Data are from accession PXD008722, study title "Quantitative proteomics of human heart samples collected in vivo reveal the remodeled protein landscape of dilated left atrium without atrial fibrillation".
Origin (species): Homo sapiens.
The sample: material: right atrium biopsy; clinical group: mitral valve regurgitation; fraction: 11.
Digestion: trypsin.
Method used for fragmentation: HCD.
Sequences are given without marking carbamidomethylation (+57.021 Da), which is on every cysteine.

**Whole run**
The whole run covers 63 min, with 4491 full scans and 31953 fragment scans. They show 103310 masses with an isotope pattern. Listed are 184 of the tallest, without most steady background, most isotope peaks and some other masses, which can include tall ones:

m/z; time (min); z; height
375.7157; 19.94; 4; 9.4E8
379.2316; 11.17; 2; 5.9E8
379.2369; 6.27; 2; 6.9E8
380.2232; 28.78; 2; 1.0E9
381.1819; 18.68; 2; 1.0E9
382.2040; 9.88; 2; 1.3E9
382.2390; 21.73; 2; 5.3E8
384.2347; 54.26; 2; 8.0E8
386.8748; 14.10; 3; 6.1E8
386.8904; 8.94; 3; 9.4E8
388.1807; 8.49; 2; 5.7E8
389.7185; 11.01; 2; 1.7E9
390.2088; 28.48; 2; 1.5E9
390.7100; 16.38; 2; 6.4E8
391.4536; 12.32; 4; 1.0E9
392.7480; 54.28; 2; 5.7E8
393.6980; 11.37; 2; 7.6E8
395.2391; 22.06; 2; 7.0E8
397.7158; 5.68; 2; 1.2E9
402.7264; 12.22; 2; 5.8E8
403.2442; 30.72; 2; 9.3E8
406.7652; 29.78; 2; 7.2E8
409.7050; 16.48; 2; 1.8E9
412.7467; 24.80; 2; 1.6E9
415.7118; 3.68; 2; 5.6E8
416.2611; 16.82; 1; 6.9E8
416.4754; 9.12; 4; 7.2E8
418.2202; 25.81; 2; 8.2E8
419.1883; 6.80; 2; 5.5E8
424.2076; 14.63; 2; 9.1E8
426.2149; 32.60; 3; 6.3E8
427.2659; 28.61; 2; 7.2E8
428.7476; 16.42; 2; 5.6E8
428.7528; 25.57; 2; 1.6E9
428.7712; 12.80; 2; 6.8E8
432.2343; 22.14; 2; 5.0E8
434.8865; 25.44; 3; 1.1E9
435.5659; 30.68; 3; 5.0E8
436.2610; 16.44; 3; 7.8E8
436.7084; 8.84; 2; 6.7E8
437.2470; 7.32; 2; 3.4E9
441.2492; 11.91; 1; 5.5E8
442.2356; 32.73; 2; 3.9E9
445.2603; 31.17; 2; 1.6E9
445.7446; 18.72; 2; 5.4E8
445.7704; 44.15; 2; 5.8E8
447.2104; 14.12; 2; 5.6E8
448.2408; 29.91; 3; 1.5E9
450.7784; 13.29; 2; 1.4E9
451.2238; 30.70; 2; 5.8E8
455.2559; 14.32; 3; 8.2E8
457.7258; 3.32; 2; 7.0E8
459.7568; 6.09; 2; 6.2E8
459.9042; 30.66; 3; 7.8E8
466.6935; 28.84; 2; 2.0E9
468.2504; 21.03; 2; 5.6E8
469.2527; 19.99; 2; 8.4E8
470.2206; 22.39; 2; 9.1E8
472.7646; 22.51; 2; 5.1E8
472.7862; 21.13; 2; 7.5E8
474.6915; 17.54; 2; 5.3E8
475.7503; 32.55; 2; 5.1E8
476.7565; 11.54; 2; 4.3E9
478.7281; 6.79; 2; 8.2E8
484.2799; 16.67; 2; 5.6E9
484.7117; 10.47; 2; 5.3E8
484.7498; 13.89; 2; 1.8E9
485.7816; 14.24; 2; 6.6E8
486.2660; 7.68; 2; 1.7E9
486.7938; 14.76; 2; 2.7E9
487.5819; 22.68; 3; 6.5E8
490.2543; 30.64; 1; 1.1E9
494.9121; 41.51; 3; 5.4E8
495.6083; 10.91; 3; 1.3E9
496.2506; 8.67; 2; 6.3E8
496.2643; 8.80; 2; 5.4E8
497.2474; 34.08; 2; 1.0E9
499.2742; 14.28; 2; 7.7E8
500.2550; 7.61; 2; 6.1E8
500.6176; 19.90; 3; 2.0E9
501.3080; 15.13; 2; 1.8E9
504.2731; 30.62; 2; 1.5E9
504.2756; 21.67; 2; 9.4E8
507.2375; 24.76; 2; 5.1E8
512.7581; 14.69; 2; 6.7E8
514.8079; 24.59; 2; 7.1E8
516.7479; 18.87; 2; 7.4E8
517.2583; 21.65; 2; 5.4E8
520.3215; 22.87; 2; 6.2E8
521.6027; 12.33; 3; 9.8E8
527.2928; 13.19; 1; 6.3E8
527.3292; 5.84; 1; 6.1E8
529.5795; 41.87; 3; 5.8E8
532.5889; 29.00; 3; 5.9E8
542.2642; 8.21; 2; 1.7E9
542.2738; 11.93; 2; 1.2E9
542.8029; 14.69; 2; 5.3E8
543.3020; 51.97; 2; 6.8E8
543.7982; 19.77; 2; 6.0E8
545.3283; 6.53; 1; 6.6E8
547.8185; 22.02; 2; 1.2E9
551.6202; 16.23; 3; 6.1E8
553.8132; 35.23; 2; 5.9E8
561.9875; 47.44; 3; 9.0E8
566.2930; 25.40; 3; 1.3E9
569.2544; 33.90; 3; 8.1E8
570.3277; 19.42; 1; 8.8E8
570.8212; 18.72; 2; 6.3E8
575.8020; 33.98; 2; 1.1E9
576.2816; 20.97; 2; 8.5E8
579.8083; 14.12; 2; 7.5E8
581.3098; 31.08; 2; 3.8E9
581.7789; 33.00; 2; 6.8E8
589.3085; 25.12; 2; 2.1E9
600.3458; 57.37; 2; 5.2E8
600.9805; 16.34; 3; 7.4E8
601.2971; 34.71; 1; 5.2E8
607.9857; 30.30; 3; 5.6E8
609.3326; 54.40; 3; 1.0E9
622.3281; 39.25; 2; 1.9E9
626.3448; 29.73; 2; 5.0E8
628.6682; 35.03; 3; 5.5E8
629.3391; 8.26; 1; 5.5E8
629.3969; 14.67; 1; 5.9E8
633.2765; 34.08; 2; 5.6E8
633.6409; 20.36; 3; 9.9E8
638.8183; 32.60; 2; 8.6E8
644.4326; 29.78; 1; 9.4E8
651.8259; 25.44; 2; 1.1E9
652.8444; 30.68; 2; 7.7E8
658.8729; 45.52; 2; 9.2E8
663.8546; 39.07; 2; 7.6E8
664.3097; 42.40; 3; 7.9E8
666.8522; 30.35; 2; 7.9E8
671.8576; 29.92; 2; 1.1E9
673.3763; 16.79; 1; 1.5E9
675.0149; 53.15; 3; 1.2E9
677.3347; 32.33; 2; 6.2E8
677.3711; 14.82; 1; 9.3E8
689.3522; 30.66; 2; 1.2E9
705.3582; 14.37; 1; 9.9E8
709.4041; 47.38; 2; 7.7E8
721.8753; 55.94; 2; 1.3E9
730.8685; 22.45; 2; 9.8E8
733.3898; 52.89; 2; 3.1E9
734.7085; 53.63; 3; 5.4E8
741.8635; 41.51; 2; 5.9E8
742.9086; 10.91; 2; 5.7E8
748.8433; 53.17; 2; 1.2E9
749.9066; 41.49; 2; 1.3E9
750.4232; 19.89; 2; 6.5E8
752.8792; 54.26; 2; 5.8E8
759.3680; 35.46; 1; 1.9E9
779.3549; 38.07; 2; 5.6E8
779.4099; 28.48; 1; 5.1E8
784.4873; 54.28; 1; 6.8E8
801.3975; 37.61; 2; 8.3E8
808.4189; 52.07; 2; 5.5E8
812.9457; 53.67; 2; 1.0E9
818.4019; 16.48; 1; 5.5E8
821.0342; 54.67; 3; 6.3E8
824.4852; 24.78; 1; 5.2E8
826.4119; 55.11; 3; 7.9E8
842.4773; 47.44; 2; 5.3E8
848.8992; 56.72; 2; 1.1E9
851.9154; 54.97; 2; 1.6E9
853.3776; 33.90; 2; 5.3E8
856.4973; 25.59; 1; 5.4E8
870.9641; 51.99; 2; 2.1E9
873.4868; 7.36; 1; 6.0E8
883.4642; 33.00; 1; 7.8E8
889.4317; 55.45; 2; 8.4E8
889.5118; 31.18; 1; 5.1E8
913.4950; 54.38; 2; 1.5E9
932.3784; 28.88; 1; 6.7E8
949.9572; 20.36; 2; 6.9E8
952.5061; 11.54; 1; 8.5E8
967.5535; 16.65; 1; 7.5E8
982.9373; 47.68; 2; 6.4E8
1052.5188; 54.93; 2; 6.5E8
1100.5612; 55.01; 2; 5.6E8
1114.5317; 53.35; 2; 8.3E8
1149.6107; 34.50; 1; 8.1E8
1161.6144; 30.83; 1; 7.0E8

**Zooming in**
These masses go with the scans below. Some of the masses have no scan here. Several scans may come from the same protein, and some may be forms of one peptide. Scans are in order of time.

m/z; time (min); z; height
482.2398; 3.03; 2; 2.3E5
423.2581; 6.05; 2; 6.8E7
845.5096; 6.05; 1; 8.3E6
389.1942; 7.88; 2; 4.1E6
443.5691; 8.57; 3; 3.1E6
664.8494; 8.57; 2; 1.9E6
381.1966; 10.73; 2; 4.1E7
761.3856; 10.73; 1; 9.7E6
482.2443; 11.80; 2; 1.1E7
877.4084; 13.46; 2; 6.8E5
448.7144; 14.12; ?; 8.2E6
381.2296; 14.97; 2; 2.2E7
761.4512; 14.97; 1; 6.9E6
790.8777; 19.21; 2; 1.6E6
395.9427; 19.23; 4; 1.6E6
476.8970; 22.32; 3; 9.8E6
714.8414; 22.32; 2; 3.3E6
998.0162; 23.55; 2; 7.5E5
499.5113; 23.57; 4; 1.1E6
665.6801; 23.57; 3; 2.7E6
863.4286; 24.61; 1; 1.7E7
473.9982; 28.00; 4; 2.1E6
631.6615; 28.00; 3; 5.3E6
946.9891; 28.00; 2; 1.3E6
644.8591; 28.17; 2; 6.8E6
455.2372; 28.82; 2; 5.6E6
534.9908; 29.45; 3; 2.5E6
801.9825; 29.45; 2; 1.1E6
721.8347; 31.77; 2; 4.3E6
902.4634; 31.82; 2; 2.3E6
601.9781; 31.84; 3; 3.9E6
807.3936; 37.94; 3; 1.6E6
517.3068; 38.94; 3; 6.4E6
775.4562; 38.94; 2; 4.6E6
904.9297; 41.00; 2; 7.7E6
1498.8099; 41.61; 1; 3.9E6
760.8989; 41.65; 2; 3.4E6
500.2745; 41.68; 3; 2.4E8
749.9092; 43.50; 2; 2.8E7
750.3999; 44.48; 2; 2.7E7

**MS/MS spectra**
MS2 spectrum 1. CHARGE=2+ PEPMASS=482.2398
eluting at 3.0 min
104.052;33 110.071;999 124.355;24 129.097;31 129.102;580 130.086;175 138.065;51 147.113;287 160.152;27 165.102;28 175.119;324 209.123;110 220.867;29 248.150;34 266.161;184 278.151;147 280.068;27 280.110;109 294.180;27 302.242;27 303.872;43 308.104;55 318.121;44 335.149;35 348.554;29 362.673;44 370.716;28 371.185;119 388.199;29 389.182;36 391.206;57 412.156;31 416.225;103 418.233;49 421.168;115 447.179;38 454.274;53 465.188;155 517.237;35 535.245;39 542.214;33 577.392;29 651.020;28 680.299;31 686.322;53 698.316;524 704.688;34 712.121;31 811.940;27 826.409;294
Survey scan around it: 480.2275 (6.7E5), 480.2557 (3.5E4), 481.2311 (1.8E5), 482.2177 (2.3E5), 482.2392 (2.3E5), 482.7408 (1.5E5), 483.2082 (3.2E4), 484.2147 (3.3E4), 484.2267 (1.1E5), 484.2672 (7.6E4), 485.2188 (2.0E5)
Ion assignments: 104.052 M immonium, 110.071 H immonium, 129.102 y(1)-H2O, 130.086 y(1)-NH3, 147.113 y(1), 248.150 b(2)-H2O, 266.161 b(2), 278.151 y(2), 335.149 b(5)-NH3²⁺, 388.199 y(3)-H2O, 389.182 y(3)-NH3, 421.168 int(YEQ), 517.237 y(4)-H2O, 535.245 y(4), 680.299 y(5)-H2O, 686.322 b(5), 698.316 y(5), 826.409 y(6)
Proposed peptides:
1. HKYEQMK 0.99

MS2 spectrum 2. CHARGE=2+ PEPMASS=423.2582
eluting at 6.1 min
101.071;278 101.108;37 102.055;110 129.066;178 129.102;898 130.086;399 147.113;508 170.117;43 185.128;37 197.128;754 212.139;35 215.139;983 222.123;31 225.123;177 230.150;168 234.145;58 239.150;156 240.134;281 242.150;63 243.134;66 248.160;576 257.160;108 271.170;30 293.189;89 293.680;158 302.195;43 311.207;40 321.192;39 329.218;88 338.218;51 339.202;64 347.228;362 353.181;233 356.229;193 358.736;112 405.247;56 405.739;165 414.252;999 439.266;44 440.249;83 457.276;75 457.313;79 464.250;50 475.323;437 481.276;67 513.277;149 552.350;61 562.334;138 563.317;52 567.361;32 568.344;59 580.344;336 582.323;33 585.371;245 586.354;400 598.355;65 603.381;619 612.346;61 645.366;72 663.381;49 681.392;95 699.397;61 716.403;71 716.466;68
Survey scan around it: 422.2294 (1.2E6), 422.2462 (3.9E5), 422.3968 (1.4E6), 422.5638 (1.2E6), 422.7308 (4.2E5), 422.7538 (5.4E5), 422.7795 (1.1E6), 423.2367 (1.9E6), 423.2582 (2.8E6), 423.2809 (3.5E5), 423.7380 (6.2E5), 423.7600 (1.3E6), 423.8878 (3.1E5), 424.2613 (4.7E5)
Ion assignments: 101.071 Q immonium, 101.108 K immonium, 102.055 a(1), 129.102 y(1)-H2O, 130.086 y(1)-NH3, 147.113 y(1), 215.139 a(2), 225.123 b(2)-H2O, 230.150 y(2)-H2O, 242.150 int(IQ), 243.134 b(2), 248.160 y(2), 257.160 int(QK), 293.189 y(5)-H2O²⁺, 293.680 y(5)-NH3²⁺, 302.195 y(5)²⁺, 329.218 y(3)-H2O, 347.228 y(3), 353.181 b(3)-H2O, 356.229 int(QKV), 358.736 y(6)²⁺, 414.252 precursor-H2O²⁺, 457.276 int(QKVT), 457.313 y(4)-H2O, 475.323 y(4), 481.276 b(4)-H2O, 580.344 b(5)-H2O, 585.371 y(5)-H2O, 586.354 y(5)-NH3, 598.355 b(5), 603.381 y(5), 681.392 b(6)-H2O, 699.397 b(6), 716.466 y(6)
Proposed peptides:
1. EIQKVTK 0.99

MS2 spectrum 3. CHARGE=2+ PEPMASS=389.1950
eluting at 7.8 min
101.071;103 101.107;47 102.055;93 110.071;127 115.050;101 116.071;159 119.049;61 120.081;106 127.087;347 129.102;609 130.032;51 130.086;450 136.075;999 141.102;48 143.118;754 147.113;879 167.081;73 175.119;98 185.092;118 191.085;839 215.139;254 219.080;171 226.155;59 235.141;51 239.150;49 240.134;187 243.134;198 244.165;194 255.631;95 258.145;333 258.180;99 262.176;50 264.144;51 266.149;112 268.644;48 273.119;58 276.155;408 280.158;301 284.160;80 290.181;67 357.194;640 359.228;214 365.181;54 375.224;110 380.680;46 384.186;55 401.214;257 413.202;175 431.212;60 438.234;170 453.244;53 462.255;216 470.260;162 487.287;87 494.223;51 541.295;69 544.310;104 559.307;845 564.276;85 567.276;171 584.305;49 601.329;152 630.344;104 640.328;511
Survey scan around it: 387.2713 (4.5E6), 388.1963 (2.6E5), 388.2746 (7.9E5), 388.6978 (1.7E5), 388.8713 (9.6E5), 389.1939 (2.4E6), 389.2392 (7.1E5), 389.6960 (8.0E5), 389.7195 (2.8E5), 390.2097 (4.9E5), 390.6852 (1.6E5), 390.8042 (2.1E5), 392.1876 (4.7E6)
Ion assignments: 101.107 K immonium, 102.055 E immonium, 129.102 y(1)-H2O, 130.086 y(1)-NH3, 147.113 y(1), 191.085 a(2), 219.080 b(2), 258.145 y(2)-H2O, 266.149 int(PSV-H2O), 276.155 y(2), 280.158 y(5)²⁺, 284.160 int(PSV), 357.194 precursor-CH4SO²⁺, 375.224 y(3), 380.680 precursor-NH3²⁺, 413.202 int(PSVE), 438.234 b(5)-CH4SO, 462.255 y(4), 541.295 y(5)-H2O, 559.307 y(5), 567.276 b(6)-CH4SO, 630.344 y(6)
Proposed peptides:
1. M(ox)APSVEK 0.99

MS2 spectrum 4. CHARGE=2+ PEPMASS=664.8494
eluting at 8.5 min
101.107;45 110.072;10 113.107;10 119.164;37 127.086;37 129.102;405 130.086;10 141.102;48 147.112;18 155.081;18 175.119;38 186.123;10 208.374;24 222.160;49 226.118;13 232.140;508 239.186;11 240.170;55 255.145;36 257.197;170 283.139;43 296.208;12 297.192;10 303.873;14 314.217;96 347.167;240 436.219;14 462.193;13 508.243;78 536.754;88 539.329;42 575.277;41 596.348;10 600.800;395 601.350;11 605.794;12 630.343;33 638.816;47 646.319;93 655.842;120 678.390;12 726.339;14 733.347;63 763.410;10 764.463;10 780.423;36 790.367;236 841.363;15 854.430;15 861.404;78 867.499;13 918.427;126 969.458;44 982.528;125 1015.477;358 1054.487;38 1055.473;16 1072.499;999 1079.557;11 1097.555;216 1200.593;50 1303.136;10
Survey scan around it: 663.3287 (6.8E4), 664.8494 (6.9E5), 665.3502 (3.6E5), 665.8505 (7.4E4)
Ion assignments: 101.107 a(1), 127.086 int(GP-CO), 155.081 int(GP), 175.119 y(1), 186.123 int(KG), 226.118 int(PGA), 232.140 y(2), 239.186 b(2)-H2O, 240.170 b(2)-NH3, 257.197 b(2), 283.139 int(GPGA), 296.208 b(3)-H2O, 297.192 b(3)-NH3, 314.217 b(3), 347.167 y(3), 462.193 y(4), 508.243 y(11)²⁺, 536.754 y(12)²⁺, 539.329 b(6), 575.277 y(5), 596.348 b(7), 600.800 y(13)²⁺, 646.319 y(6), 655.842 precursor-H2O²⁺, 733.347 y(7), 790.367 y(8), 861.404 y(9), 867.499 b(10), 918.427 y(10), 982.528 b(11), 1015.477 y(11), 1054.487 y(12)-H2O, 1055.473 y(12)-NH3, 1072.499 y(12), 1097.555 b(12), 1200.593 y(13)
Proposed peptides:
1. KKGPGAGSALDDGR 0.99

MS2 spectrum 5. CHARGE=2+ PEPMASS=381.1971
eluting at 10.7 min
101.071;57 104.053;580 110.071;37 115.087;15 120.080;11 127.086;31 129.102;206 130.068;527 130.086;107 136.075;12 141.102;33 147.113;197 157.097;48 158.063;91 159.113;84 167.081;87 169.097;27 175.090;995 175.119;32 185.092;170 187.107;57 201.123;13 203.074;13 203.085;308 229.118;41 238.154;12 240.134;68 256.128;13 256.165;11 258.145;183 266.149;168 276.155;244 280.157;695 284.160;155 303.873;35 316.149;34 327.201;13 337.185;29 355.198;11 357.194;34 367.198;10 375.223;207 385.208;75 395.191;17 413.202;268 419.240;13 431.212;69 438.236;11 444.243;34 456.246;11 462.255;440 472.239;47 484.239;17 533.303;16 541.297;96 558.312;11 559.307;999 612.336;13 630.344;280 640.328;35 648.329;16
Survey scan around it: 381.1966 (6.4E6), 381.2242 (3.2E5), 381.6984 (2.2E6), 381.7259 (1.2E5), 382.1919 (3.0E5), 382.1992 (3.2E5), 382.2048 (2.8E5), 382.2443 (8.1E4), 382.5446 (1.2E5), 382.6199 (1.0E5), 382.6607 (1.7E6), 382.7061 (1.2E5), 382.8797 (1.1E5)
Relative to scan 3, the neutral mass is about 16.00 Da lighter. The peaks in common include that scan's y(1), y(2), y(3), y(4), y(5), y(5)²⁺ and y(6). Moved by the same mass: scan 3's b(2) to 203.085.
Ion assignments: 104.053 M immonium, 129.102 y(1)-H2O, 130.086 y(1)-NH3, 141.102 int(AP-CO), 147.113 y(1), 157.097 int(PS-CO), 159.113 int(SV-CO), 167.081 int(PS-H2O), 169.097 int(AP), 175.090 a(2), 185.092 int(PS), 187.107 int(SV), 201.123 int(VE-CO), 203.085 b(2), 229.118 int(VE), 256.128 int(APS), 258.145 y(2)-H2O, 266.149 int(PSV-H2O), 276.155 y(2), 280.157 y(5)²⁺, 284.160 int(PSV), 316.149 int(SVE), 355.198 int(APSV), 375.223 y(3), 413.202 int(PSVE), 444.243 y(4)-H2O, 462.255 y(4), 541.297 y(5)-H2O, 559.307 y(5), 612.336 y(6)-H2O, 630.344 y(6)
Proposed peptides:
1. MAPSVEK 0.99

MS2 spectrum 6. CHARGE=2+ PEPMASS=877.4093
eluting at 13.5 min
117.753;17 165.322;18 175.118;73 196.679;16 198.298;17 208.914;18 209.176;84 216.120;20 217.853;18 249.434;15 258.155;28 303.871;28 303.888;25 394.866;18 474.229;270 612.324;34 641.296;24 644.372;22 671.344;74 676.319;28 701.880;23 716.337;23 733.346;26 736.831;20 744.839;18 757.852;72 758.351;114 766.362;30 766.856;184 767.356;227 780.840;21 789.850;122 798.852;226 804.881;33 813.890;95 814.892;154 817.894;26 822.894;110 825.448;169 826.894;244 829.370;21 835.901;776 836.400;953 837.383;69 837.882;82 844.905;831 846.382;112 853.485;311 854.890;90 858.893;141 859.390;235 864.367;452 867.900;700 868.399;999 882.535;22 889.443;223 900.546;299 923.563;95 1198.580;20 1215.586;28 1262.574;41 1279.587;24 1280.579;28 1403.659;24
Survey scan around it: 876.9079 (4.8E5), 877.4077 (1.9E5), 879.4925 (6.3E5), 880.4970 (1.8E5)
Ion assignments: 175.118 y(1), 258.155 b(2), 474.229 b(4), 612.324 y(5)-CH4SO, 676.319 y(5), 716.337 b(13)²⁺, 780.840 b(14)-H2O²⁺, 789.850 b(14)²⁺, 825.448 y(7)-CH4SO, 844.905 precursor-CH4SO²⁺, 864.367 b(8), 867.900 precursor-H2O²⁺, 868.399 precursor-NH3²⁺, 889.443 y(7), 1215.586 y(11)-CH4SO, 1279.587 y(11), 1280.579 y(11) M+1
Proposed peptides:
1. TRTDSTSDGRPAWM(ox)R at M+1 0.60
2. anything else 0.40

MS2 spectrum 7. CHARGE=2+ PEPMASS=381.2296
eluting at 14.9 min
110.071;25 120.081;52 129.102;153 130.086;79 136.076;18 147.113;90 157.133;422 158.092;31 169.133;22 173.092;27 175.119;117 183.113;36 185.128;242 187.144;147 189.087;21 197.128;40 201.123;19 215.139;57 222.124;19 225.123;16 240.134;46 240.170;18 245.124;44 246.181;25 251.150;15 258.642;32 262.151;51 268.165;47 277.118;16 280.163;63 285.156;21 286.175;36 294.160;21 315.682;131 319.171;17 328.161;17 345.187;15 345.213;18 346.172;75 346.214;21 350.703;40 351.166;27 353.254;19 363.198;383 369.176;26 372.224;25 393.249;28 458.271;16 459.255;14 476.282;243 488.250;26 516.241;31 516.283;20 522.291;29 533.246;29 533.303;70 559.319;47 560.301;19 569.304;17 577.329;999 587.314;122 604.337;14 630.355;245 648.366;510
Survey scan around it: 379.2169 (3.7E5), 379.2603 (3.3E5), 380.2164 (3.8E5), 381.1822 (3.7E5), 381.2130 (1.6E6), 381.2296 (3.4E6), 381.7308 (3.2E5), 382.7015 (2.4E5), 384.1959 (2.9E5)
Ion assignments: 157.133 a(2), 158.092 y(1)-NH3, 173.092 int(AT), 175.119 y(1), 185.128 b(2), 187.144 int(TL-CO), 189.087 int(TS), 197.128 int(TL-H2O), 215.139 int(TL), 245.124 y(2)-NH3, 262.151 y(2), 268.165 b(3)-H2O, 280.163 y(5)-H2O²⁺, 286.175 b(3), 315.682 y(6)-H2O²⁺, 345.187 y(3)-H2O, 346.172 y(3)-NH3, 363.198 y(3), 372.224 precursor-H2O²⁺, 458.271 y(4)-H2O, 459.255 y(4)-NH3, 476.282 y(4), 559.319 y(5)-H2O, 560.301 y(5)-NH3, 577.329 y(5), 630.355 y(6)-H2O, 648.366 y(6)
Proposed peptides:
1. LATLTSR 0.99

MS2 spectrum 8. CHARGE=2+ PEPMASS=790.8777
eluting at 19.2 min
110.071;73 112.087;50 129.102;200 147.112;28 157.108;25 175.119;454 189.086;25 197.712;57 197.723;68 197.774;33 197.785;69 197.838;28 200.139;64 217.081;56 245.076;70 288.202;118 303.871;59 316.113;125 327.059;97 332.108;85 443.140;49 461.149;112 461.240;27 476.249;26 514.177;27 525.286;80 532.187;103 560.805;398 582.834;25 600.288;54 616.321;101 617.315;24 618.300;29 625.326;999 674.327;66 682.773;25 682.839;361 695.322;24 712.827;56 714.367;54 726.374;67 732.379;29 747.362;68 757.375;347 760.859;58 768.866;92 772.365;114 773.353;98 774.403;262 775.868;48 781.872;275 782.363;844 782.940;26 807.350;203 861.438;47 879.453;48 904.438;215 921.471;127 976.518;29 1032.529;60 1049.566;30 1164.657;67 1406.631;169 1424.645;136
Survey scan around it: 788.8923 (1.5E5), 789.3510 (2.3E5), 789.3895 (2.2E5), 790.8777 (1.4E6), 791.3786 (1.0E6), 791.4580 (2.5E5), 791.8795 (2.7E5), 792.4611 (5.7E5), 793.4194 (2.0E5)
Ion assignments: 112.087 R-NH3 immonium, 157.108 y(1)-H2O, 175.119 y(1), 189.086 a(2), 200.139 int(AK), 217.081 b(2), 245.076 int(ED), 316.113 int(DEA), 332.108 b(3), 443.140 b(4)-H2O, 461.149 b(4), 461.240 y(7)²⁺, 476.249 int(EAKF), 514.177 b(5)-H2O, 525.286 y(8)²⁺, 532.187 b(5), 560.805 y(9)²⁺, 600.288 int(PTMNR), 616.321 y(10)-H2O²⁺, 625.326 y(10)²⁺, 674.327 y(11)-NH3²⁺, 682.839 y(11)²⁺, 747.362 y(12)²⁺, 757.375 y(6)-NH3, 774.403 y(6), 781.872 precursor-H2O²⁺, 782.363 precursor-NH3²⁺, 807.350 b(7), 904.438 y(7)-NH3, 921.471 y(7), 1049.566 y(8), 1406.631 b(12)
Proposed peptides:
1. SEDEAKFPTMNRR 0.99

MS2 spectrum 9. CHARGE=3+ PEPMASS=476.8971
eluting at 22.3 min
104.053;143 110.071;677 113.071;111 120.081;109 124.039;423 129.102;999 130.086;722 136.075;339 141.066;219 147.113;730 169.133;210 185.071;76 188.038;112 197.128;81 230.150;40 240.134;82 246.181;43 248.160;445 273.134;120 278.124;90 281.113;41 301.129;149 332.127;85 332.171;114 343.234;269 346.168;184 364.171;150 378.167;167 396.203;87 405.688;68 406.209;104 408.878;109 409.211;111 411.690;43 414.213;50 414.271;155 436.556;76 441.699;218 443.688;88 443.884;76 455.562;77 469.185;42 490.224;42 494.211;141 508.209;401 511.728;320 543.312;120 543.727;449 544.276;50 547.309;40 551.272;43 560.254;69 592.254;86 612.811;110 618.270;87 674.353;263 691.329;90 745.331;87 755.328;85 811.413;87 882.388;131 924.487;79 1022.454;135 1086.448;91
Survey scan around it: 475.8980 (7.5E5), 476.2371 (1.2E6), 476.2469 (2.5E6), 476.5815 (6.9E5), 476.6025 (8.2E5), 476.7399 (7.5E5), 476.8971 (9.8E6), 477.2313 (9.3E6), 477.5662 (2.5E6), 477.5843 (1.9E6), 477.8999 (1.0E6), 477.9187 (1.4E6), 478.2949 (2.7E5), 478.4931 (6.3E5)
Ion assignments: 104.053 M immonium, 110.071 H immonium, 129.102 y(1)-H2O, 130.086 y(1)-NH3, 136.075 Y immonium, 141.066 b(2)-CH4SO, 147.113 y(1), 169.133 int(PV-CO), 197.128 int(PV), 246.181 y(2), 273.134 int(HY-CO), 278.124 b(3)-CH4SO, 301.129 int(HY), 332.127 int(MEA), 343.234 y(3), 378.167 b(6)²⁺, 406.209 y(7)²⁺, 408.878 y(10)³⁺, 409.211 y(10)³⁺ M+1, 414.213 int(HYL), 414.271 y(4), 443.688 b(7)²⁺, 455.562 precursor-CH4SO³⁺, 469.185 int(HMEA), 508.209 b(8)²⁺, 543.312 y(5), 543.727 b(9)²⁺, 551.272 int(HYLH), 592.254 b(10)²⁺, 612.811 y(10)²⁺, 618.270 b(5), 674.353 y(6), 691.329 b(6)-CH4SO, 755.328 b(6), 811.413 y(7), 924.487 y(8), 1022.454 b(9)-CH4SO, 1086.448 b(9)
Proposed peptides:
1. GM(ox)HYLHMEAPVK 0.99

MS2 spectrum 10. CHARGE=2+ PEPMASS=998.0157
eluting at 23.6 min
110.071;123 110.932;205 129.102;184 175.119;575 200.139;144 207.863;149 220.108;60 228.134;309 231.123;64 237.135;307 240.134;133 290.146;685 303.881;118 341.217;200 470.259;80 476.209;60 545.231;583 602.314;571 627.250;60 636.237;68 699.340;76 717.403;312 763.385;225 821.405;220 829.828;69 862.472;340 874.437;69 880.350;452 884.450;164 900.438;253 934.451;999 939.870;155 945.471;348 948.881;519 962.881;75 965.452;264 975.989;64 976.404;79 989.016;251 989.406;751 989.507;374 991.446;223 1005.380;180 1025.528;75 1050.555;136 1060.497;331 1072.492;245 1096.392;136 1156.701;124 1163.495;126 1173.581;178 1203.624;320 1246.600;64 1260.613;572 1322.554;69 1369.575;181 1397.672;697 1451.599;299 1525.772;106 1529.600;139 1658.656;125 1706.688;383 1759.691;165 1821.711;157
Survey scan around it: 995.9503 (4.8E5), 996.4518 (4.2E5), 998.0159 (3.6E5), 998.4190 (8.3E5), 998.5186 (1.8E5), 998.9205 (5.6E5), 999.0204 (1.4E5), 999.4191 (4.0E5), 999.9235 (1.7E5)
Ion assignments: 110.071 H immonium, 175.119 y(1), 200.139 a(2), 228.134 b(2), 341.217 b(3), 470.259 b(4), 699.340 y(14)²⁺, 717.403 b(6)-H2O, 763.385 y(15)²⁺, 874.437 y(9), 884.450 y(17)²⁺, 945.471 y(10), 989.016 precursor-H2O²⁺, 989.507 precursor-NH3²⁺, 1050.555 b(9), 1060.497 y(11), 1173.581 y(12), 1260.613 y(13), 1397.672 y(14), 1525.772 y(15)
Proposed peptides:
1. NILEKHSLDASQGTATGPR 0.99

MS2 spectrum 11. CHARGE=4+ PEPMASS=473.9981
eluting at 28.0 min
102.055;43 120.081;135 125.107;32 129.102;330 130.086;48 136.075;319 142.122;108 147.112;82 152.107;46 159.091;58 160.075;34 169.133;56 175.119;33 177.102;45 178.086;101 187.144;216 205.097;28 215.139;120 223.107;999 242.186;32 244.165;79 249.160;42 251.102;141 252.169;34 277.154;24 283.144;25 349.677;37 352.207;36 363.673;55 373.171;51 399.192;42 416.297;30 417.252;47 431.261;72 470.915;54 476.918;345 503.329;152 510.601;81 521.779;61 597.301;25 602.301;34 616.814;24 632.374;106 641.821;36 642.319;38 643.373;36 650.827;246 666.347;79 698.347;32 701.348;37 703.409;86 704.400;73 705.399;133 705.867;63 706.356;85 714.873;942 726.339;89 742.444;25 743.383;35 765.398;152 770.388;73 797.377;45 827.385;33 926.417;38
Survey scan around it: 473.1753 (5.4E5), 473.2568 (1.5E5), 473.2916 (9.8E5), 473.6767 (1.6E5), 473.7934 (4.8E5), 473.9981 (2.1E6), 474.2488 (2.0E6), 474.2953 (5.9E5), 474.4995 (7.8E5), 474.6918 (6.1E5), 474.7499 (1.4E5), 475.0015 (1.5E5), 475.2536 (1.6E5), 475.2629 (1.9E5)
Ion assignments: 102.055 E immonium, 129.102 y(1)-H2O, 130.086 y(1)-NH3, 136.075 Y immonium, 147.112 y(1), 187.144 int(LT-CO), 215.139 int(LT), 223.107 a(2), 249.160 int(YL-CO), 251.102 b(2), 252.169 y(4)²⁺, 277.154 int(YL), 352.207 y(6)²⁺, 416.297 y(3), 476.918 y(12)³⁺, 503.329 y(4), 510.601 y(13)³⁺, 597.301 int(PVRDE), 616.814 y(10)²⁺, 632.374 y(5), 666.347 y(11)²⁺, 703.409 y(6), 705.867 y(12)-H2O²⁺, 706.356 y(12)-NH3²⁺, 714.873 y(12)²⁺, 726.339 int(PVRDEE), 765.398 y(13)²⁺
Proposed peptides:
1. SYLTPVRDEEAESLRK 0.99

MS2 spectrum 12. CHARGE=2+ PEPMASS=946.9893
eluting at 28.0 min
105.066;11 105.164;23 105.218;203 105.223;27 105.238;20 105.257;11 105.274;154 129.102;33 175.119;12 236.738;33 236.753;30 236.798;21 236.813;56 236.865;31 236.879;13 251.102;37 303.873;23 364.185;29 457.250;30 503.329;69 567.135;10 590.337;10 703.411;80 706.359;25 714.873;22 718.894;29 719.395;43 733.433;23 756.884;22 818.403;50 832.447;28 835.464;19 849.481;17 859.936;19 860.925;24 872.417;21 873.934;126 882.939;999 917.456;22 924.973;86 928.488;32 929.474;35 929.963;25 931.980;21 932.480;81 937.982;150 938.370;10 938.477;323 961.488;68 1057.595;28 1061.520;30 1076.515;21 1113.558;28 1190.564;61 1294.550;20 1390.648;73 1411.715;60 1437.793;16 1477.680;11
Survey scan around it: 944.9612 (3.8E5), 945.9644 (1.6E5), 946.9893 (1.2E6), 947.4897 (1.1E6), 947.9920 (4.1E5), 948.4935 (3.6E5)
The same neutral mass as scan 11, at another charge and at about the same time. Recurring here: scan 11's b(2), y(4), y(6) and y(12)²⁺.
Ion assignments: 129.102 y(1)-H2O, 251.102 b(2), 364.185 b(3), 503.329 y(4), 703.411 y(6), 706.359 y(12)-NH3²⁺, 714.873 y(12)²⁺, 756.884 y(13)-NH3²⁺, 832.447 y(7), 873.934 b(15)²⁺, 932.480 b(8), 937.982 precursor-H2O²⁺, 938.477 precursor-NH3²⁺, 961.488 y(8), 1061.520 b(9), 1076.515 y(9), 1190.564 b(10), 1390.648 b(12), 1411.715 y(12)-NH3, 1477.680 b(13)
Proposed peptides:
1. SYLTPVRDEEAESLRK 0.99

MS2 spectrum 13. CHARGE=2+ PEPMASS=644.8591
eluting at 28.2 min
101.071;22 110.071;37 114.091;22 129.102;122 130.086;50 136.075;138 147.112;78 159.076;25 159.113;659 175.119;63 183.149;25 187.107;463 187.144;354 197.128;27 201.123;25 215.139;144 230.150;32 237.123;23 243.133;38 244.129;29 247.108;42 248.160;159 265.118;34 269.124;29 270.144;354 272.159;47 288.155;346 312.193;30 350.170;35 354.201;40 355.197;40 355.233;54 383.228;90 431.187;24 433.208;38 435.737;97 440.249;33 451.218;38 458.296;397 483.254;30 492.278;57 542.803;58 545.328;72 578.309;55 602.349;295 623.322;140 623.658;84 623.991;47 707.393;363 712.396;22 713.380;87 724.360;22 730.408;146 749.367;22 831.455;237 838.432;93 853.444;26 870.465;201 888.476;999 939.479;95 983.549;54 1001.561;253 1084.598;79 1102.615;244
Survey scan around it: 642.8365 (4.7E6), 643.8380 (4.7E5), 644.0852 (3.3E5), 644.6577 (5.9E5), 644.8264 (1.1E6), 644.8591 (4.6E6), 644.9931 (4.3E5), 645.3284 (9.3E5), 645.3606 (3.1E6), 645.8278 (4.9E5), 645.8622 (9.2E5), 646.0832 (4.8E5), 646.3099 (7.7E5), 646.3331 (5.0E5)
Ion assignments: 101.071 Q immonium, 129.102 y(1)-H2O, 130.086 y(1)-NH3, 147.112 y(1), 159.076 int(GT), 159.113 a(2), 187.107 b(2), 187.144 int(TL-CO), 197.128 int(TL-H2O), 201.123 int(VT), 215.139 int(TL), 230.150 y(2)-H2O, 248.160 y(2), 270.144 b(3)-H2O, 272.159 int(TLG), 288.155 b(3), 312.193 int(PIT), 355.197 int(GSPI), 383.228 b(4)-H2O, 435.737 y(9)-H2O²⁺, 440.249 b(5)-H2O, 458.296 y(4), 492.278 y(10)-H2O²⁺, 542.803 y(11)-H2O²⁺, 545.328 y(5), 602.349 y(6), 712.396 y(7)-H2O, 713.380 y(7)-NH3, 730.408 y(7), 831.455 y(8), 870.465 y(9)-H2O, 888.476 y(9), 983.549 y(10)-H2O, 1001.561 y(10), 1084.598 y(11)-H2O, 1102.615 y(11)
Proposed peptides:
1. SVTLGTQGSPITK 0.99

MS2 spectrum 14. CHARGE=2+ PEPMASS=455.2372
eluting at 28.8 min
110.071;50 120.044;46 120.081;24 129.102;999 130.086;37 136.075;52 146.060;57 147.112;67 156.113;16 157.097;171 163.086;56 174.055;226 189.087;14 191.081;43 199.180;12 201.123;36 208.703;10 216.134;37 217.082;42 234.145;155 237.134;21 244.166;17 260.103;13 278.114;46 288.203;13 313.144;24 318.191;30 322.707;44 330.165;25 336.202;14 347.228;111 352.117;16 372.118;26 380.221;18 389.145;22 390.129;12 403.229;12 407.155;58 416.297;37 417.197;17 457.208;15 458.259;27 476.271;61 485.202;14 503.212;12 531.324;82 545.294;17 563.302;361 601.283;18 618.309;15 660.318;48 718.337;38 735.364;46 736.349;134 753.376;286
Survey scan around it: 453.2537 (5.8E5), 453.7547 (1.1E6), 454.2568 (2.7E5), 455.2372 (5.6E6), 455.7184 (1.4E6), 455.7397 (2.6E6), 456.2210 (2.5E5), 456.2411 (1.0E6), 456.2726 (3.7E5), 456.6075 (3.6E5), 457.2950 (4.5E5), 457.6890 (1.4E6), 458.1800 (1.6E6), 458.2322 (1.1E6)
Ion assignments: 129.102 a(2), 130.086 y(1)-NH3, 147.112 y(1), 157.097 b(2), 189.087 int(SE-CO), 201.123 int(LS), 216.134 y(2)-H2O, 217.082 int(SE), 234.145 y(2), 260.103 int(W(kyn)S-H2O), 278.114 int(W(kyn)S), 330.165 int(SEL), 347.228 y(3), 389.145 int(W(kyn)SE-H2O), 407.155 int(W(kyn)SE), 417.197 int(SELS), 458.259 y(4)-H2O, 476.271 y(4), 545.294 y(5)-H2O, 563.302 y(5), 735.364 y(6)-H2O, 736.349 y(6)-NH3, 753.376 y(6)
Proposed peptides:
1. GVW(kyn)SELSK 0.90

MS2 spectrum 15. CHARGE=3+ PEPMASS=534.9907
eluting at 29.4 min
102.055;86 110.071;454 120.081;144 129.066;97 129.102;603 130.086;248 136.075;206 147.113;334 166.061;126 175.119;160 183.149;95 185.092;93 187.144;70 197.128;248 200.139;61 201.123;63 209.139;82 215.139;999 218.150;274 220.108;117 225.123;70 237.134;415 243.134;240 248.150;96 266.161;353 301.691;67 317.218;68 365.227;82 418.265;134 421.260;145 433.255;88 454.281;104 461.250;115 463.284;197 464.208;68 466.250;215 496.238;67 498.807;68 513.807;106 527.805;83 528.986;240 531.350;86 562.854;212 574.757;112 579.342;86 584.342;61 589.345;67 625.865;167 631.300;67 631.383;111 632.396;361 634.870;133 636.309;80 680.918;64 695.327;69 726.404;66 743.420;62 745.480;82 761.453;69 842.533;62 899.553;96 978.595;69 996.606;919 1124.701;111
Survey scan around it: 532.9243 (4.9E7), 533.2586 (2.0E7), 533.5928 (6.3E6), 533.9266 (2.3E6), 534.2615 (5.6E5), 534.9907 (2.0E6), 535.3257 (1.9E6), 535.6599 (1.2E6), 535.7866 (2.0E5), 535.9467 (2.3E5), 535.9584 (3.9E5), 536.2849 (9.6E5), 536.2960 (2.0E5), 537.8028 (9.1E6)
Ion assignments: 102.055 a(1), 110.071 H immonium, 129.102 y(1)-H2O, 130.086 y(1)-NH3, 147.113 y(1), 200.139 y(2)-H2O, 201.123 y(2)-NH3, 209.139 int(VH-CO), 215.139 a(2), 218.150 y(2), 225.123 b(2)-H2O, 237.134 int(VH), 243.134 b(2), 266.161 int(HK), 317.218 y(3), 365.227 int(VHK), 418.265 y(4), 421.260 y(12)³⁺, 454.281 y(13)³⁺, 461.250 b(4)-H2O, 498.807 y(10)²⁺, 527.805 b(10)-H2O²⁺, 528.986 precursor-H2O³⁺, 531.350 y(5), 562.854 y(11)²⁺, 584.342 b(11)-H2O²⁺, 589.345 b(5)-H2O, 631.383 y(12)²⁺, 632.396 y(6), 634.870 b(12)-H2O²⁺, 680.918 y(13)²⁺, 743.420 b(7)-H2O, 745.480 y(7), 842.533 y(8), 899.553 y(9), 978.595 y(10)-H2O, 996.606 y(10), 1124.701 y(11)
Proposed peptides:
1. EIVHKPGPITLTVAK 0.99

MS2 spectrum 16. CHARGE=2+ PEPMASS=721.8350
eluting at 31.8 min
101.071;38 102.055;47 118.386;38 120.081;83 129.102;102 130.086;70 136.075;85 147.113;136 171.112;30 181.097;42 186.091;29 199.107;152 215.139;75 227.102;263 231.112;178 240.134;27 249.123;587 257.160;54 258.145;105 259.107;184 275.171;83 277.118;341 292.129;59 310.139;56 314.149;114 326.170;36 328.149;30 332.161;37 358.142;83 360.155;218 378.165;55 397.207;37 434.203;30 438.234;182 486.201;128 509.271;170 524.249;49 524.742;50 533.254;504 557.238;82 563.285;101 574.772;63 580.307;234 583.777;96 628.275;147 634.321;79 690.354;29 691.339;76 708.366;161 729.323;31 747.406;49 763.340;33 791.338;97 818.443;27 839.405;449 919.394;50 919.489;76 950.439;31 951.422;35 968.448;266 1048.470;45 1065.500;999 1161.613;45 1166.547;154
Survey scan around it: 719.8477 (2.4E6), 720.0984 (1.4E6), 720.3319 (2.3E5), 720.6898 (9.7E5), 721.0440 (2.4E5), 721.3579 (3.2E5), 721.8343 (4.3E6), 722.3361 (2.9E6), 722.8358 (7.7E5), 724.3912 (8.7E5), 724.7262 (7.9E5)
Ion assignments: 101.071 Q immonium, 102.055 a(1), 120.081 F immonium, 129.102 y(1)-H2O, 130.086 y(1)-NH3, 136.075 Y immonium, 147.113 y(1), 171.112 int(TP-CO), 181.097 int(TP-H2O), 199.107 int(TP), 227.102 int(PQ(deam)), 249.123 a(2), 257.160 y(2)-H2O, 258.145 y(2)-NH3, 259.107 b(2)-H2O, 275.171 y(2), 277.118 b(2), 292.129 int(YQ), 310.139 int(TPQ(deam)-H2O), 328.149 int(TPQ(deam)), 358.142 int(PQ(deam)M), 360.155 b(3)-H2O, 378.165 b(3), 434.203 int(QAAY), 438.234 y(3), 486.201 int(PQ(deam)MQ), 509.271 y(4), 524.742 y(9)-NH3²⁺, 533.254 y(9)²⁺, 557.238 int(PQ(deam)MQA), 563.285 y(5)-NH3, 574.772 y(10)-H2O²⁺, 580.307 y(5), 583.777 y(10)²⁺, 628.275 int(PQ(deam)MQAA), 691.339 y(6)-NH3, 708.366 y(6), 839.405 y(7), 951.422 y(8)-NH3, 968.448 y(8), 1048.470 y(9)-NH3, 1065.500 y(9), 1166.547 y(10)
Proposed peptides:
1. EFTPQ(deam)MQAAYQK 0.99

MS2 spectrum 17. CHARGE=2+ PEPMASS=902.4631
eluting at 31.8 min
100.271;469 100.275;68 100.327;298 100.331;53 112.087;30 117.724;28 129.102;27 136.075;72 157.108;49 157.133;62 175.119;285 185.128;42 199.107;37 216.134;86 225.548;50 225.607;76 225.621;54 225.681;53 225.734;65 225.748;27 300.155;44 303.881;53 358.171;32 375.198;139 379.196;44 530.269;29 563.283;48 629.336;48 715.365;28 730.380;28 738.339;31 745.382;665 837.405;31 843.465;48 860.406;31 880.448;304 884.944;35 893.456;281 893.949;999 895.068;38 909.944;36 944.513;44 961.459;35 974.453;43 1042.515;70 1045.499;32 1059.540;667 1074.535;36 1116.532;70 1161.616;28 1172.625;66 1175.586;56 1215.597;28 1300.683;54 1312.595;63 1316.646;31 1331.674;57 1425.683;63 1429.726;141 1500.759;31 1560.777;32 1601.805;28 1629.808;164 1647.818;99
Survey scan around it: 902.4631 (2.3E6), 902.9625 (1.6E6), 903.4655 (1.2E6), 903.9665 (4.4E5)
Ion assignments: 112.087 R-NH3 immonium, 157.108 y(1)-H2O, 175.119 y(1), 358.171 y(3)-NH3, 375.198 y(3), 530.269 b(5), 629.336 b(6), 715.365 b(13)²⁺, 730.380 b(7), 745.382 y(6), 843.465 b(8), 860.406 y(7), 893.456 precursor-H2O²⁺, 893.949 precursor-NH3²⁺, 944.513 b(9), 961.459 y(8), 1042.515 b(10)-NH3, 1059.540 b(10), 1074.535 y(9), 1172.625 b(11), 1175.586 y(10), 1300.683 b(12), 1331.674 y(12), 1429.726 b(13), 1500.759 b(14), 1560.777 y(14), 1601.805 a(15), 1629.808 b(15), 1647.818 y(15)
Proposed peptides:
1. RSTQGVTLTDLQEAER 0.99

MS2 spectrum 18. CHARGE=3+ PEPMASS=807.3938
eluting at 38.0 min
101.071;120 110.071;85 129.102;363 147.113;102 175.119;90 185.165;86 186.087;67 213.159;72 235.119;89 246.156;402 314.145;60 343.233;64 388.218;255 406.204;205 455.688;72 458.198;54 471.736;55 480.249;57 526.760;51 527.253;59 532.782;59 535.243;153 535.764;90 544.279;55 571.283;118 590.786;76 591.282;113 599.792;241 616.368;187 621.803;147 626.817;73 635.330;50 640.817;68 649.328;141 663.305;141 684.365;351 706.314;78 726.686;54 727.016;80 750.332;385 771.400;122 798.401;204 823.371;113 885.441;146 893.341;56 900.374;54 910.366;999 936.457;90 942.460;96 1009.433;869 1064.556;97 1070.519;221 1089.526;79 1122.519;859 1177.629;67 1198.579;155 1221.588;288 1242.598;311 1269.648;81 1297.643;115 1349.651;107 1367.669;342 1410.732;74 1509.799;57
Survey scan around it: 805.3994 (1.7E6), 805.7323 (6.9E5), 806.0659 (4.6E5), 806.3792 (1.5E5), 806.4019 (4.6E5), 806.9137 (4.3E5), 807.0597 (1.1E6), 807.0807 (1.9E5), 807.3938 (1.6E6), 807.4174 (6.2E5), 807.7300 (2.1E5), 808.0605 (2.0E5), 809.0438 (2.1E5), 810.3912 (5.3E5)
Ion assignments: 101.071 Q immonium, 175.119 y(1), 185.165 int(VL-CO), 186.087 int(GQ), 213.159 int(VL), 314.145 int(GQQ), 406.204 y(4), 455.688 y(8)²⁺, 458.198 b(4), 471.736 b(9)²⁺, 526.760 b(10)-H2O²⁺, 527.253 b(10)-NH3²⁺, 535.243 y(5), 535.764 b(10)²⁺, 571.283 b(5), 590.786 b(11)-H2O²⁺, 591.282 b(11)-NH3²⁺, 599.792 b(11)²⁺, 640.817 b(12)-NH3²⁺, 649.328 b(12)²⁺, 663.305 y(6), 684.365 b(6), 750.332 y(7), 771.400 b(7), 885.441 b(8), 893.341 y(8)-NH3, 910.366 y(8), 942.460 b(9), 1009.433 y(9), 1070.519 b(10), 1122.519 y(10), 1198.579 b(11), 1221.588 y(11), 1269.648 a(12), 1297.643 b(12), 1349.651 y(12), 1410.732 b(13), 1509.799 b(14)
Proposed peptides:
1. GERDILSNGQQVLVCSQEGSSR at M+1 0.99

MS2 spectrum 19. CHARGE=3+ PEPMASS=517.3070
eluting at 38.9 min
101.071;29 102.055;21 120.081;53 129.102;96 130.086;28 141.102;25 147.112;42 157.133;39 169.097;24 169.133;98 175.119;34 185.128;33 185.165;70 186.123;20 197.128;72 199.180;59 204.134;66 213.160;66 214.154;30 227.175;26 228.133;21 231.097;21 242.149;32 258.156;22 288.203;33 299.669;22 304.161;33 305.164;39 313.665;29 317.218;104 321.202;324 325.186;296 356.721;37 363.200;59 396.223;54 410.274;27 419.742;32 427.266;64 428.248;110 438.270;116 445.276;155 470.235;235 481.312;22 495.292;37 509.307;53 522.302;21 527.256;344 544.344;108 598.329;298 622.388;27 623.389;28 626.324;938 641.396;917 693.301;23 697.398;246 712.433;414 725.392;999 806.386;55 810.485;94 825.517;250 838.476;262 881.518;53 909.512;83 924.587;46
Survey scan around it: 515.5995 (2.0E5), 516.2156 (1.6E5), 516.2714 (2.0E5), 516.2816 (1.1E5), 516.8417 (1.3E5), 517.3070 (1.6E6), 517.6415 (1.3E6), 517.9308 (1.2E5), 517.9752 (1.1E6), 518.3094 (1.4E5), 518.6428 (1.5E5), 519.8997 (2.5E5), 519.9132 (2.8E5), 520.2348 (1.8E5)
Ion assignments: 101.071 Q immonium, 129.102 y(1)-H2O, 130.086 y(1)-NH3, 141.102 int(AP-CO), 147.112 y(1), 157.133 int(LA-CO), 169.097 int(AP), 169.133 int(PV-CO), 185.128 int(LA), 185.165 int(VL-CO), 186.123 y(2)-H2O, 197.128 int(PV), 204.134 y(2), 213.160 int(VL), 214.154 int(QL-CO), 228.133 int(VQ), 242.149 int(QL), 258.156 b(2), 313.665 b(6)²⁺, 317.218 y(3), 321.202 y(6)²⁺, 325.186 int(PVQ), 356.721 y(7)²⁺, 363.200 b(7)²⁺, 396.223 int(APVQ), 419.742 b(8)²⁺, 427.266 y(4)-H2O, 428.248 y(4)-NH3, 438.270 int(PVQL), 445.276 y(4), 470.235 b(4), 495.292 int(PVQLG), 527.256 b(5), 544.344 y(5), 598.329 a(6), 626.324 b(6), 641.396 y(6), 697.398 y(14)²⁺, 712.433 y(7), 725.392 b(7), 810.485 a(8), 825.517 y(8), 838.476 b(8), 881.518 a(9), 909.512 b(9), 924.587 y(9)
Proposed peptides:
1. RTPN(deam)GVVLAPVQLGK 0.98

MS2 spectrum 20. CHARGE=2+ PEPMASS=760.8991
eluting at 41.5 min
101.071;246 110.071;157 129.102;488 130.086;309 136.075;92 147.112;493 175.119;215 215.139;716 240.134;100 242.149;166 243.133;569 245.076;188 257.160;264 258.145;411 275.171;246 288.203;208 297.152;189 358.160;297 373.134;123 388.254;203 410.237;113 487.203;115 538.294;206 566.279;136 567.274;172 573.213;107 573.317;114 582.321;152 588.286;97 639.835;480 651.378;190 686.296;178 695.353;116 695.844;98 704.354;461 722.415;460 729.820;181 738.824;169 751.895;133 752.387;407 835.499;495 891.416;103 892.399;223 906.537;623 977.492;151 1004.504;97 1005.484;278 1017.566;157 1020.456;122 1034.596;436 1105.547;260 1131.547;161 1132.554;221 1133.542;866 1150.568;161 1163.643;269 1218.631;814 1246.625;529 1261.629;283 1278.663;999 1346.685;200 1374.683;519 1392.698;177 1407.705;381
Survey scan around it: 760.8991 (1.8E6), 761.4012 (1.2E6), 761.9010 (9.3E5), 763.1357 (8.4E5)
Ion assignments: no ion series assigned
Proposed peptides: no confident match

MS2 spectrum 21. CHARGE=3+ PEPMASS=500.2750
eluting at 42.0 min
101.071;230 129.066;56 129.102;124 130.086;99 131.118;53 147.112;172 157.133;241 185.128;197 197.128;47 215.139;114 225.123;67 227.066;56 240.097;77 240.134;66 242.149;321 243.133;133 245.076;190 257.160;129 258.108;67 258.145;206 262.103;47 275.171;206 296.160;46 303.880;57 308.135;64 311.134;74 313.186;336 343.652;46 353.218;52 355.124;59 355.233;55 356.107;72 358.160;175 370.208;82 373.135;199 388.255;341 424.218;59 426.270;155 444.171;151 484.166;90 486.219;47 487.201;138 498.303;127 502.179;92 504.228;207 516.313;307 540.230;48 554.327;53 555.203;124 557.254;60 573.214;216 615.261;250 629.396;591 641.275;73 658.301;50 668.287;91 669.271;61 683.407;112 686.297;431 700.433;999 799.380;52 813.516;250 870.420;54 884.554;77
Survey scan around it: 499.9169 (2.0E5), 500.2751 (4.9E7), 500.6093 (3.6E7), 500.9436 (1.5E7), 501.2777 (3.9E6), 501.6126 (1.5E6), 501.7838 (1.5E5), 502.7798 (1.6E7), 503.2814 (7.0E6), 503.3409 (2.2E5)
Ion assignments: 101.071 Q immonium, 129.102 y(1)-H2O, 130.086 y(1)-NH3, 147.112 y(1), 157.133 int(AL-CO), 185.128 int(AL), 215.139 a(2), 225.123 b(2)-H2O, 227.066 int(ED-H2O), 240.097 int(EQ-H2O), 242.149 int(IQ), 243.133 b(2), 245.076 int(ED), 257.160 y(2)-H2O, 258.108 int(EQ), 258.145 y(2)-NH3, 275.171 y(2), 313.186 int(QAL), 355.124 int(DEQ-H2O), 355.233 int(IQL), 358.160 b(3), 370.208 int(QLQ), 373.135 int(DEQ), 388.255 y(3), 426.270 int(LAIQ), 444.171 int(DEQA), 487.201 b(4), 498.303 y(4)-H2O, 502.179 int(EDEQ), 516.313 y(4), 615.261 b(5), 629.396 y(5), 658.301 a(6), 668.287 b(6)-H2O, 669.271 b(6)-NH3, 683.407 y(6)-NH3, 686.297 b(6), 700.433 y(6), 799.380 b(7), 813.516 y(7), 870.420 b(8), 884.554 y(8)
Proposed peptides:
1. IEDEQALAIQLQK 0.99

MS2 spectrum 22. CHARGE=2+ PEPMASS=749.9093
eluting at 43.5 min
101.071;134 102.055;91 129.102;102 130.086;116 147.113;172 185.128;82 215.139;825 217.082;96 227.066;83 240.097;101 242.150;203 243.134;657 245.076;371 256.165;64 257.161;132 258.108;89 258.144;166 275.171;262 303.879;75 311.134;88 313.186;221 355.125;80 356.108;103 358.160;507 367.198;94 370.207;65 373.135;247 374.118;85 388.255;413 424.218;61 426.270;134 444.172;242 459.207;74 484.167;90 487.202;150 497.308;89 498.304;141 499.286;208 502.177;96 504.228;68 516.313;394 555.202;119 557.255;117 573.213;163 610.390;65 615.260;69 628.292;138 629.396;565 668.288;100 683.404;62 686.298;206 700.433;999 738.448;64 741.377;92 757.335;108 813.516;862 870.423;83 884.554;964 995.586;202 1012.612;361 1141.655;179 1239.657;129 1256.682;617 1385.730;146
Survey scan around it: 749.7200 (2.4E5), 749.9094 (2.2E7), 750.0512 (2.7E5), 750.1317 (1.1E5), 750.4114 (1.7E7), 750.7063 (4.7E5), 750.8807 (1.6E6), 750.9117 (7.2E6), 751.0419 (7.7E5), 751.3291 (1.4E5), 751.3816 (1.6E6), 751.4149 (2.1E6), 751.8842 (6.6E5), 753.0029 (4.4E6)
The same neutral mass as scan 21, in a different charge state, but 2 min later. The peaks in common include that scan's y(1), y(2), y(3), y(4), y(5), y(6), y(7) and y(8).
Ion assignments: 101.071 Q immonium, 102.055 E immonium, 129.102 y(1)-H2O, 130.086 y(1)-NH3, 147.113 y(1), 185.128 int(AL), 215.139 a(2), 217.082 int(ED-CO), 227.066 int(ED-H2O), 240.097 int(EQ-H2O), 242.150 int(IQ), 243.134 b(2), 245.076 int(ED), 256.165 int(ALA), 257.161 y(2)-H2O, 258.108 int(EQ), 258.144 y(2)-NH3, 275.171 y(2), 313.186 int(QAL), 355.125 int(DEQ-H2O), 356.108 int(EDE-H2O), 358.160 b(3), 370.207 int(QLQ), 373.135 int(DEQ), 374.118 int(EDE), 388.255 y(3), 426.270 int(LAIQ), 444.172 int(DEQA), 459.207 a(4), 487.202 b(4), 498.304 y(4)-H2O, 499.286 y(4)-NH3, 502.177 int(EDEQ), 516.313 y(4), 615.260 b(5), 629.396 y(5), 668.288 b(6)-H2O, 683.404 y(6)-NH3, 686.298 b(6), 700.433 y(6), 813.516 y(7), 870.423 b(8), 884.554 y(8), 995.586 y(9)-NH3, 1012.612 y(9), 1141.655 y(10), 1239.657 y(11)-NH3, 1256.682 y(11), 1385.730 y(12)
Proposed peptides:
1. IEDEQALAIQLQK 0.99

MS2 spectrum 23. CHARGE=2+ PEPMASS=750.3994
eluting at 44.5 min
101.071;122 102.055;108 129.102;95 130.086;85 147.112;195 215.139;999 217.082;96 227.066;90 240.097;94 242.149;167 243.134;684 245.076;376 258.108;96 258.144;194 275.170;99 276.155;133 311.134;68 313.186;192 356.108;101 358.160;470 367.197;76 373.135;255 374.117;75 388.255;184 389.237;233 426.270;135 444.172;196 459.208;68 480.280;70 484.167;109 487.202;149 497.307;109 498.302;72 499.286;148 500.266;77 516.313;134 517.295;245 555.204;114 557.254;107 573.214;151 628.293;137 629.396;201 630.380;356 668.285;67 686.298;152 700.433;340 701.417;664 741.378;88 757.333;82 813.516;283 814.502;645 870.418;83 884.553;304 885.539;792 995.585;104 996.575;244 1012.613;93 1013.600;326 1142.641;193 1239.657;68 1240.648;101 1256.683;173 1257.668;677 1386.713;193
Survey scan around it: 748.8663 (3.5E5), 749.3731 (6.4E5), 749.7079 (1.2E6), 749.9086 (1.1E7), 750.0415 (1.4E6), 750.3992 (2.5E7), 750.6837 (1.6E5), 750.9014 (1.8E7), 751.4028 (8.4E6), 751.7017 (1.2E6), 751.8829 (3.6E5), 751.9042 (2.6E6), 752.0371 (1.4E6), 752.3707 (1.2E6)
Compared with scan 22, the neutral mass is about 0.98 Da heavier. Recurring here: that scan's b(2), b(3), b(4), b(6), b(8) and y(1). Shifted by that mass: scan 22's y(2) to 276.155, y(3) to 389.237, y(4) to 517.295, y(5) to 630.380, y(6) to 701.417.
Ion assignments: 101.071 Q immonium, 102.055 E immonium, 129.102 y(1)-H2O, 130.086 y(1)-NH3, 147.112 y(1), 215.139 a(2), 217.082 int(ED-CO), 227.066 int(ED-H2O), 240.097 int(EQ-H2O), 242.149 int(IQ), 243.134 b(2), 245.076 int(ED), 258.108 int(EQ), 258.144 y(2)-H2O, 276.155 y(2), 313.186 int(QAL), 356.108 int(EDE-H2O), 358.160 b(3), 373.135 int(DEQ), 374.117 int(EDE), 389.237 y(3), 426.270 int(LAIQ), 444.172 int(DEQA), 459.208 a(4), 487.202 b(4), 499.286 y(4)-H2O, 500.266 y(4)-NH3, 517.295 y(4), 630.380 y(5), 668.285 b(6)-H2O, 686.298 b(6), 701.417 y(6), 814.502 y(7), 870.418 b(8), 885.539 y(8), 996.575 y(9)-NH3, 1013.600 y(9), 1142.641 y(10), 1239.657 y(11)-H2O, 1240.648 y(11)-NH3, 1257.668 y(11), 1386.713 y(12)
Proposed peptides:
1. IEDEQALAIQLQ(deam)K 0.75
2. IEDEQALAIQ(deam)LQK 0.15
Same sequence; the site is what is uncertain.

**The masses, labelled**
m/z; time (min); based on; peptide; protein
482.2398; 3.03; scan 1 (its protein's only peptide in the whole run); HKYEQMK; TXLNG (rests on one peptide)
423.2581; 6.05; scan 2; EIQKVTK; DYNC1H1
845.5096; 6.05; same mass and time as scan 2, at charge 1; EIQKVTK; DYNC1H1
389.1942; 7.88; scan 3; M(ox)APSVEK; DYNC1H1
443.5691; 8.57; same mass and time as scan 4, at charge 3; KKGPGAGSALDDGR; AP2A1
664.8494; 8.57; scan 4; KKGPGAGSALDDGR; AP2A1
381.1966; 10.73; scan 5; MAPSVEK; DYNC1H1
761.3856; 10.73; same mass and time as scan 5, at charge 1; MAPSVEK; DYNC1H1
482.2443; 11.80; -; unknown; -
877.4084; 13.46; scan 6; TRTDSTSDGRPAWM(ox)R at M+1 (uncertain); DYNC1H1, if the peptide is right
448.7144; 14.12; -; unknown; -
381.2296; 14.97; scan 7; LATLTSR; PPP1R12B
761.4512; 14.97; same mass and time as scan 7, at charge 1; LATLTSR; PPP1R12B
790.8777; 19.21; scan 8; SEDEAKFPTMNRR; PRKCD
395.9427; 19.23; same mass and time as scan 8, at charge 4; SEDEAKFPTMNRR; PRKCD
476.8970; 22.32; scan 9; GM(ox)HYLHMEAPVK; MAP3K20
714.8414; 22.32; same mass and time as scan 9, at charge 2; GM(ox)HYLHMEAPVK; MAP3K20
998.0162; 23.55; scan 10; NILEKHSLDASQGTATGPR; PDHX
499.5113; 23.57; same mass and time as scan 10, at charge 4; NILEKHSLDASQGTATGPR; PDHX
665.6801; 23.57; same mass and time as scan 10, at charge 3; NILEKHSLDASQGTATGPR; PDHX
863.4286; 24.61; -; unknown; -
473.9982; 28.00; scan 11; SYLTPVRDEEAESLRK; PPP1R12B
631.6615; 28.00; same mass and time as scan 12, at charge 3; SYLTPVRDEEAESLRK; PPP1R12B
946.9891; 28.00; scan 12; SYLTPVRDEEAESLRK; PPP1R12B
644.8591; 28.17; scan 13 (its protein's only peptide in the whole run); SVTLGTQGSPITK; ARHGEF17 (rests on one peptide)
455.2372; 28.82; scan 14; GVW(kyn)SELSK; DYNC1H1
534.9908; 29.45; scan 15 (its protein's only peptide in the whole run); EIVHKPGPITLTVAK; DVL3 (rests on one peptide)
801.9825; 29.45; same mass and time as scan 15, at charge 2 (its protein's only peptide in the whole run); EIVHKPGPITLTVAK; DVL3 (rests on one peptide)
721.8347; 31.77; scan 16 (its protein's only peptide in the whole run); EFTPQ(deam)MQAAYQK; HBD (or a close relative) (rests on one peptide)
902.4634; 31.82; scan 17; RSTQGVTLTDLQEAER; PPP1R12B
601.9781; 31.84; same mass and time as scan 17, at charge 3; RSTQGVTLTDLQEAER; PPP1R12B
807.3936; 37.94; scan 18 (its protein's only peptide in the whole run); GERDILSNGQQVLVCSQEGSSR at M+1; NAXD (rests on one peptide)
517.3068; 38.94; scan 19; RTPN(deam)GVVLAPVQLGK; DYNC1H1
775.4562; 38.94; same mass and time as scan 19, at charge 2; RTPN(deam)GVVLAPVQLGK; DYNC1H1
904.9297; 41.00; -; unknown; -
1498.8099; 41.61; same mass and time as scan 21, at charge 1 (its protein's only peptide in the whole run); IEDEQALAIQLQK; MYH4 (rests on one peptide)
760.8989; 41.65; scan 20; unknown; -
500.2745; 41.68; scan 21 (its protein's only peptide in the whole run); IEDEQALAIQLQK; MYH4 (rests on one peptide)
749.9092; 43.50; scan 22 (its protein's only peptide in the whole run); IEDEQALAIQLQK; MYH4 (rests on one peptide)
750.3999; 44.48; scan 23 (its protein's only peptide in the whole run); IEDEQALAIQLQ(deam)K (site uncertain); MYH4 (rests on one peptide)

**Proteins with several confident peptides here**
- Scans 2, 3, 5, 14 and 19: 4 peptides of Cytoplasmic dynein 1 heavy chain 1 (DYNC1H1, Q14204). These scans cover residues 178-184, 255-261, 1331-1338 and 2643-2657 of its 4646 residues. Scan 6 may belong here too.
- Scans 7, 11, 12 and 17: 3 peptides of Protein phosphatase 1 regulatory subunit 12B (PPP1R12B, O60237). These scans cover residues 618-633, 644-659 and 867-873 of its 982 residues.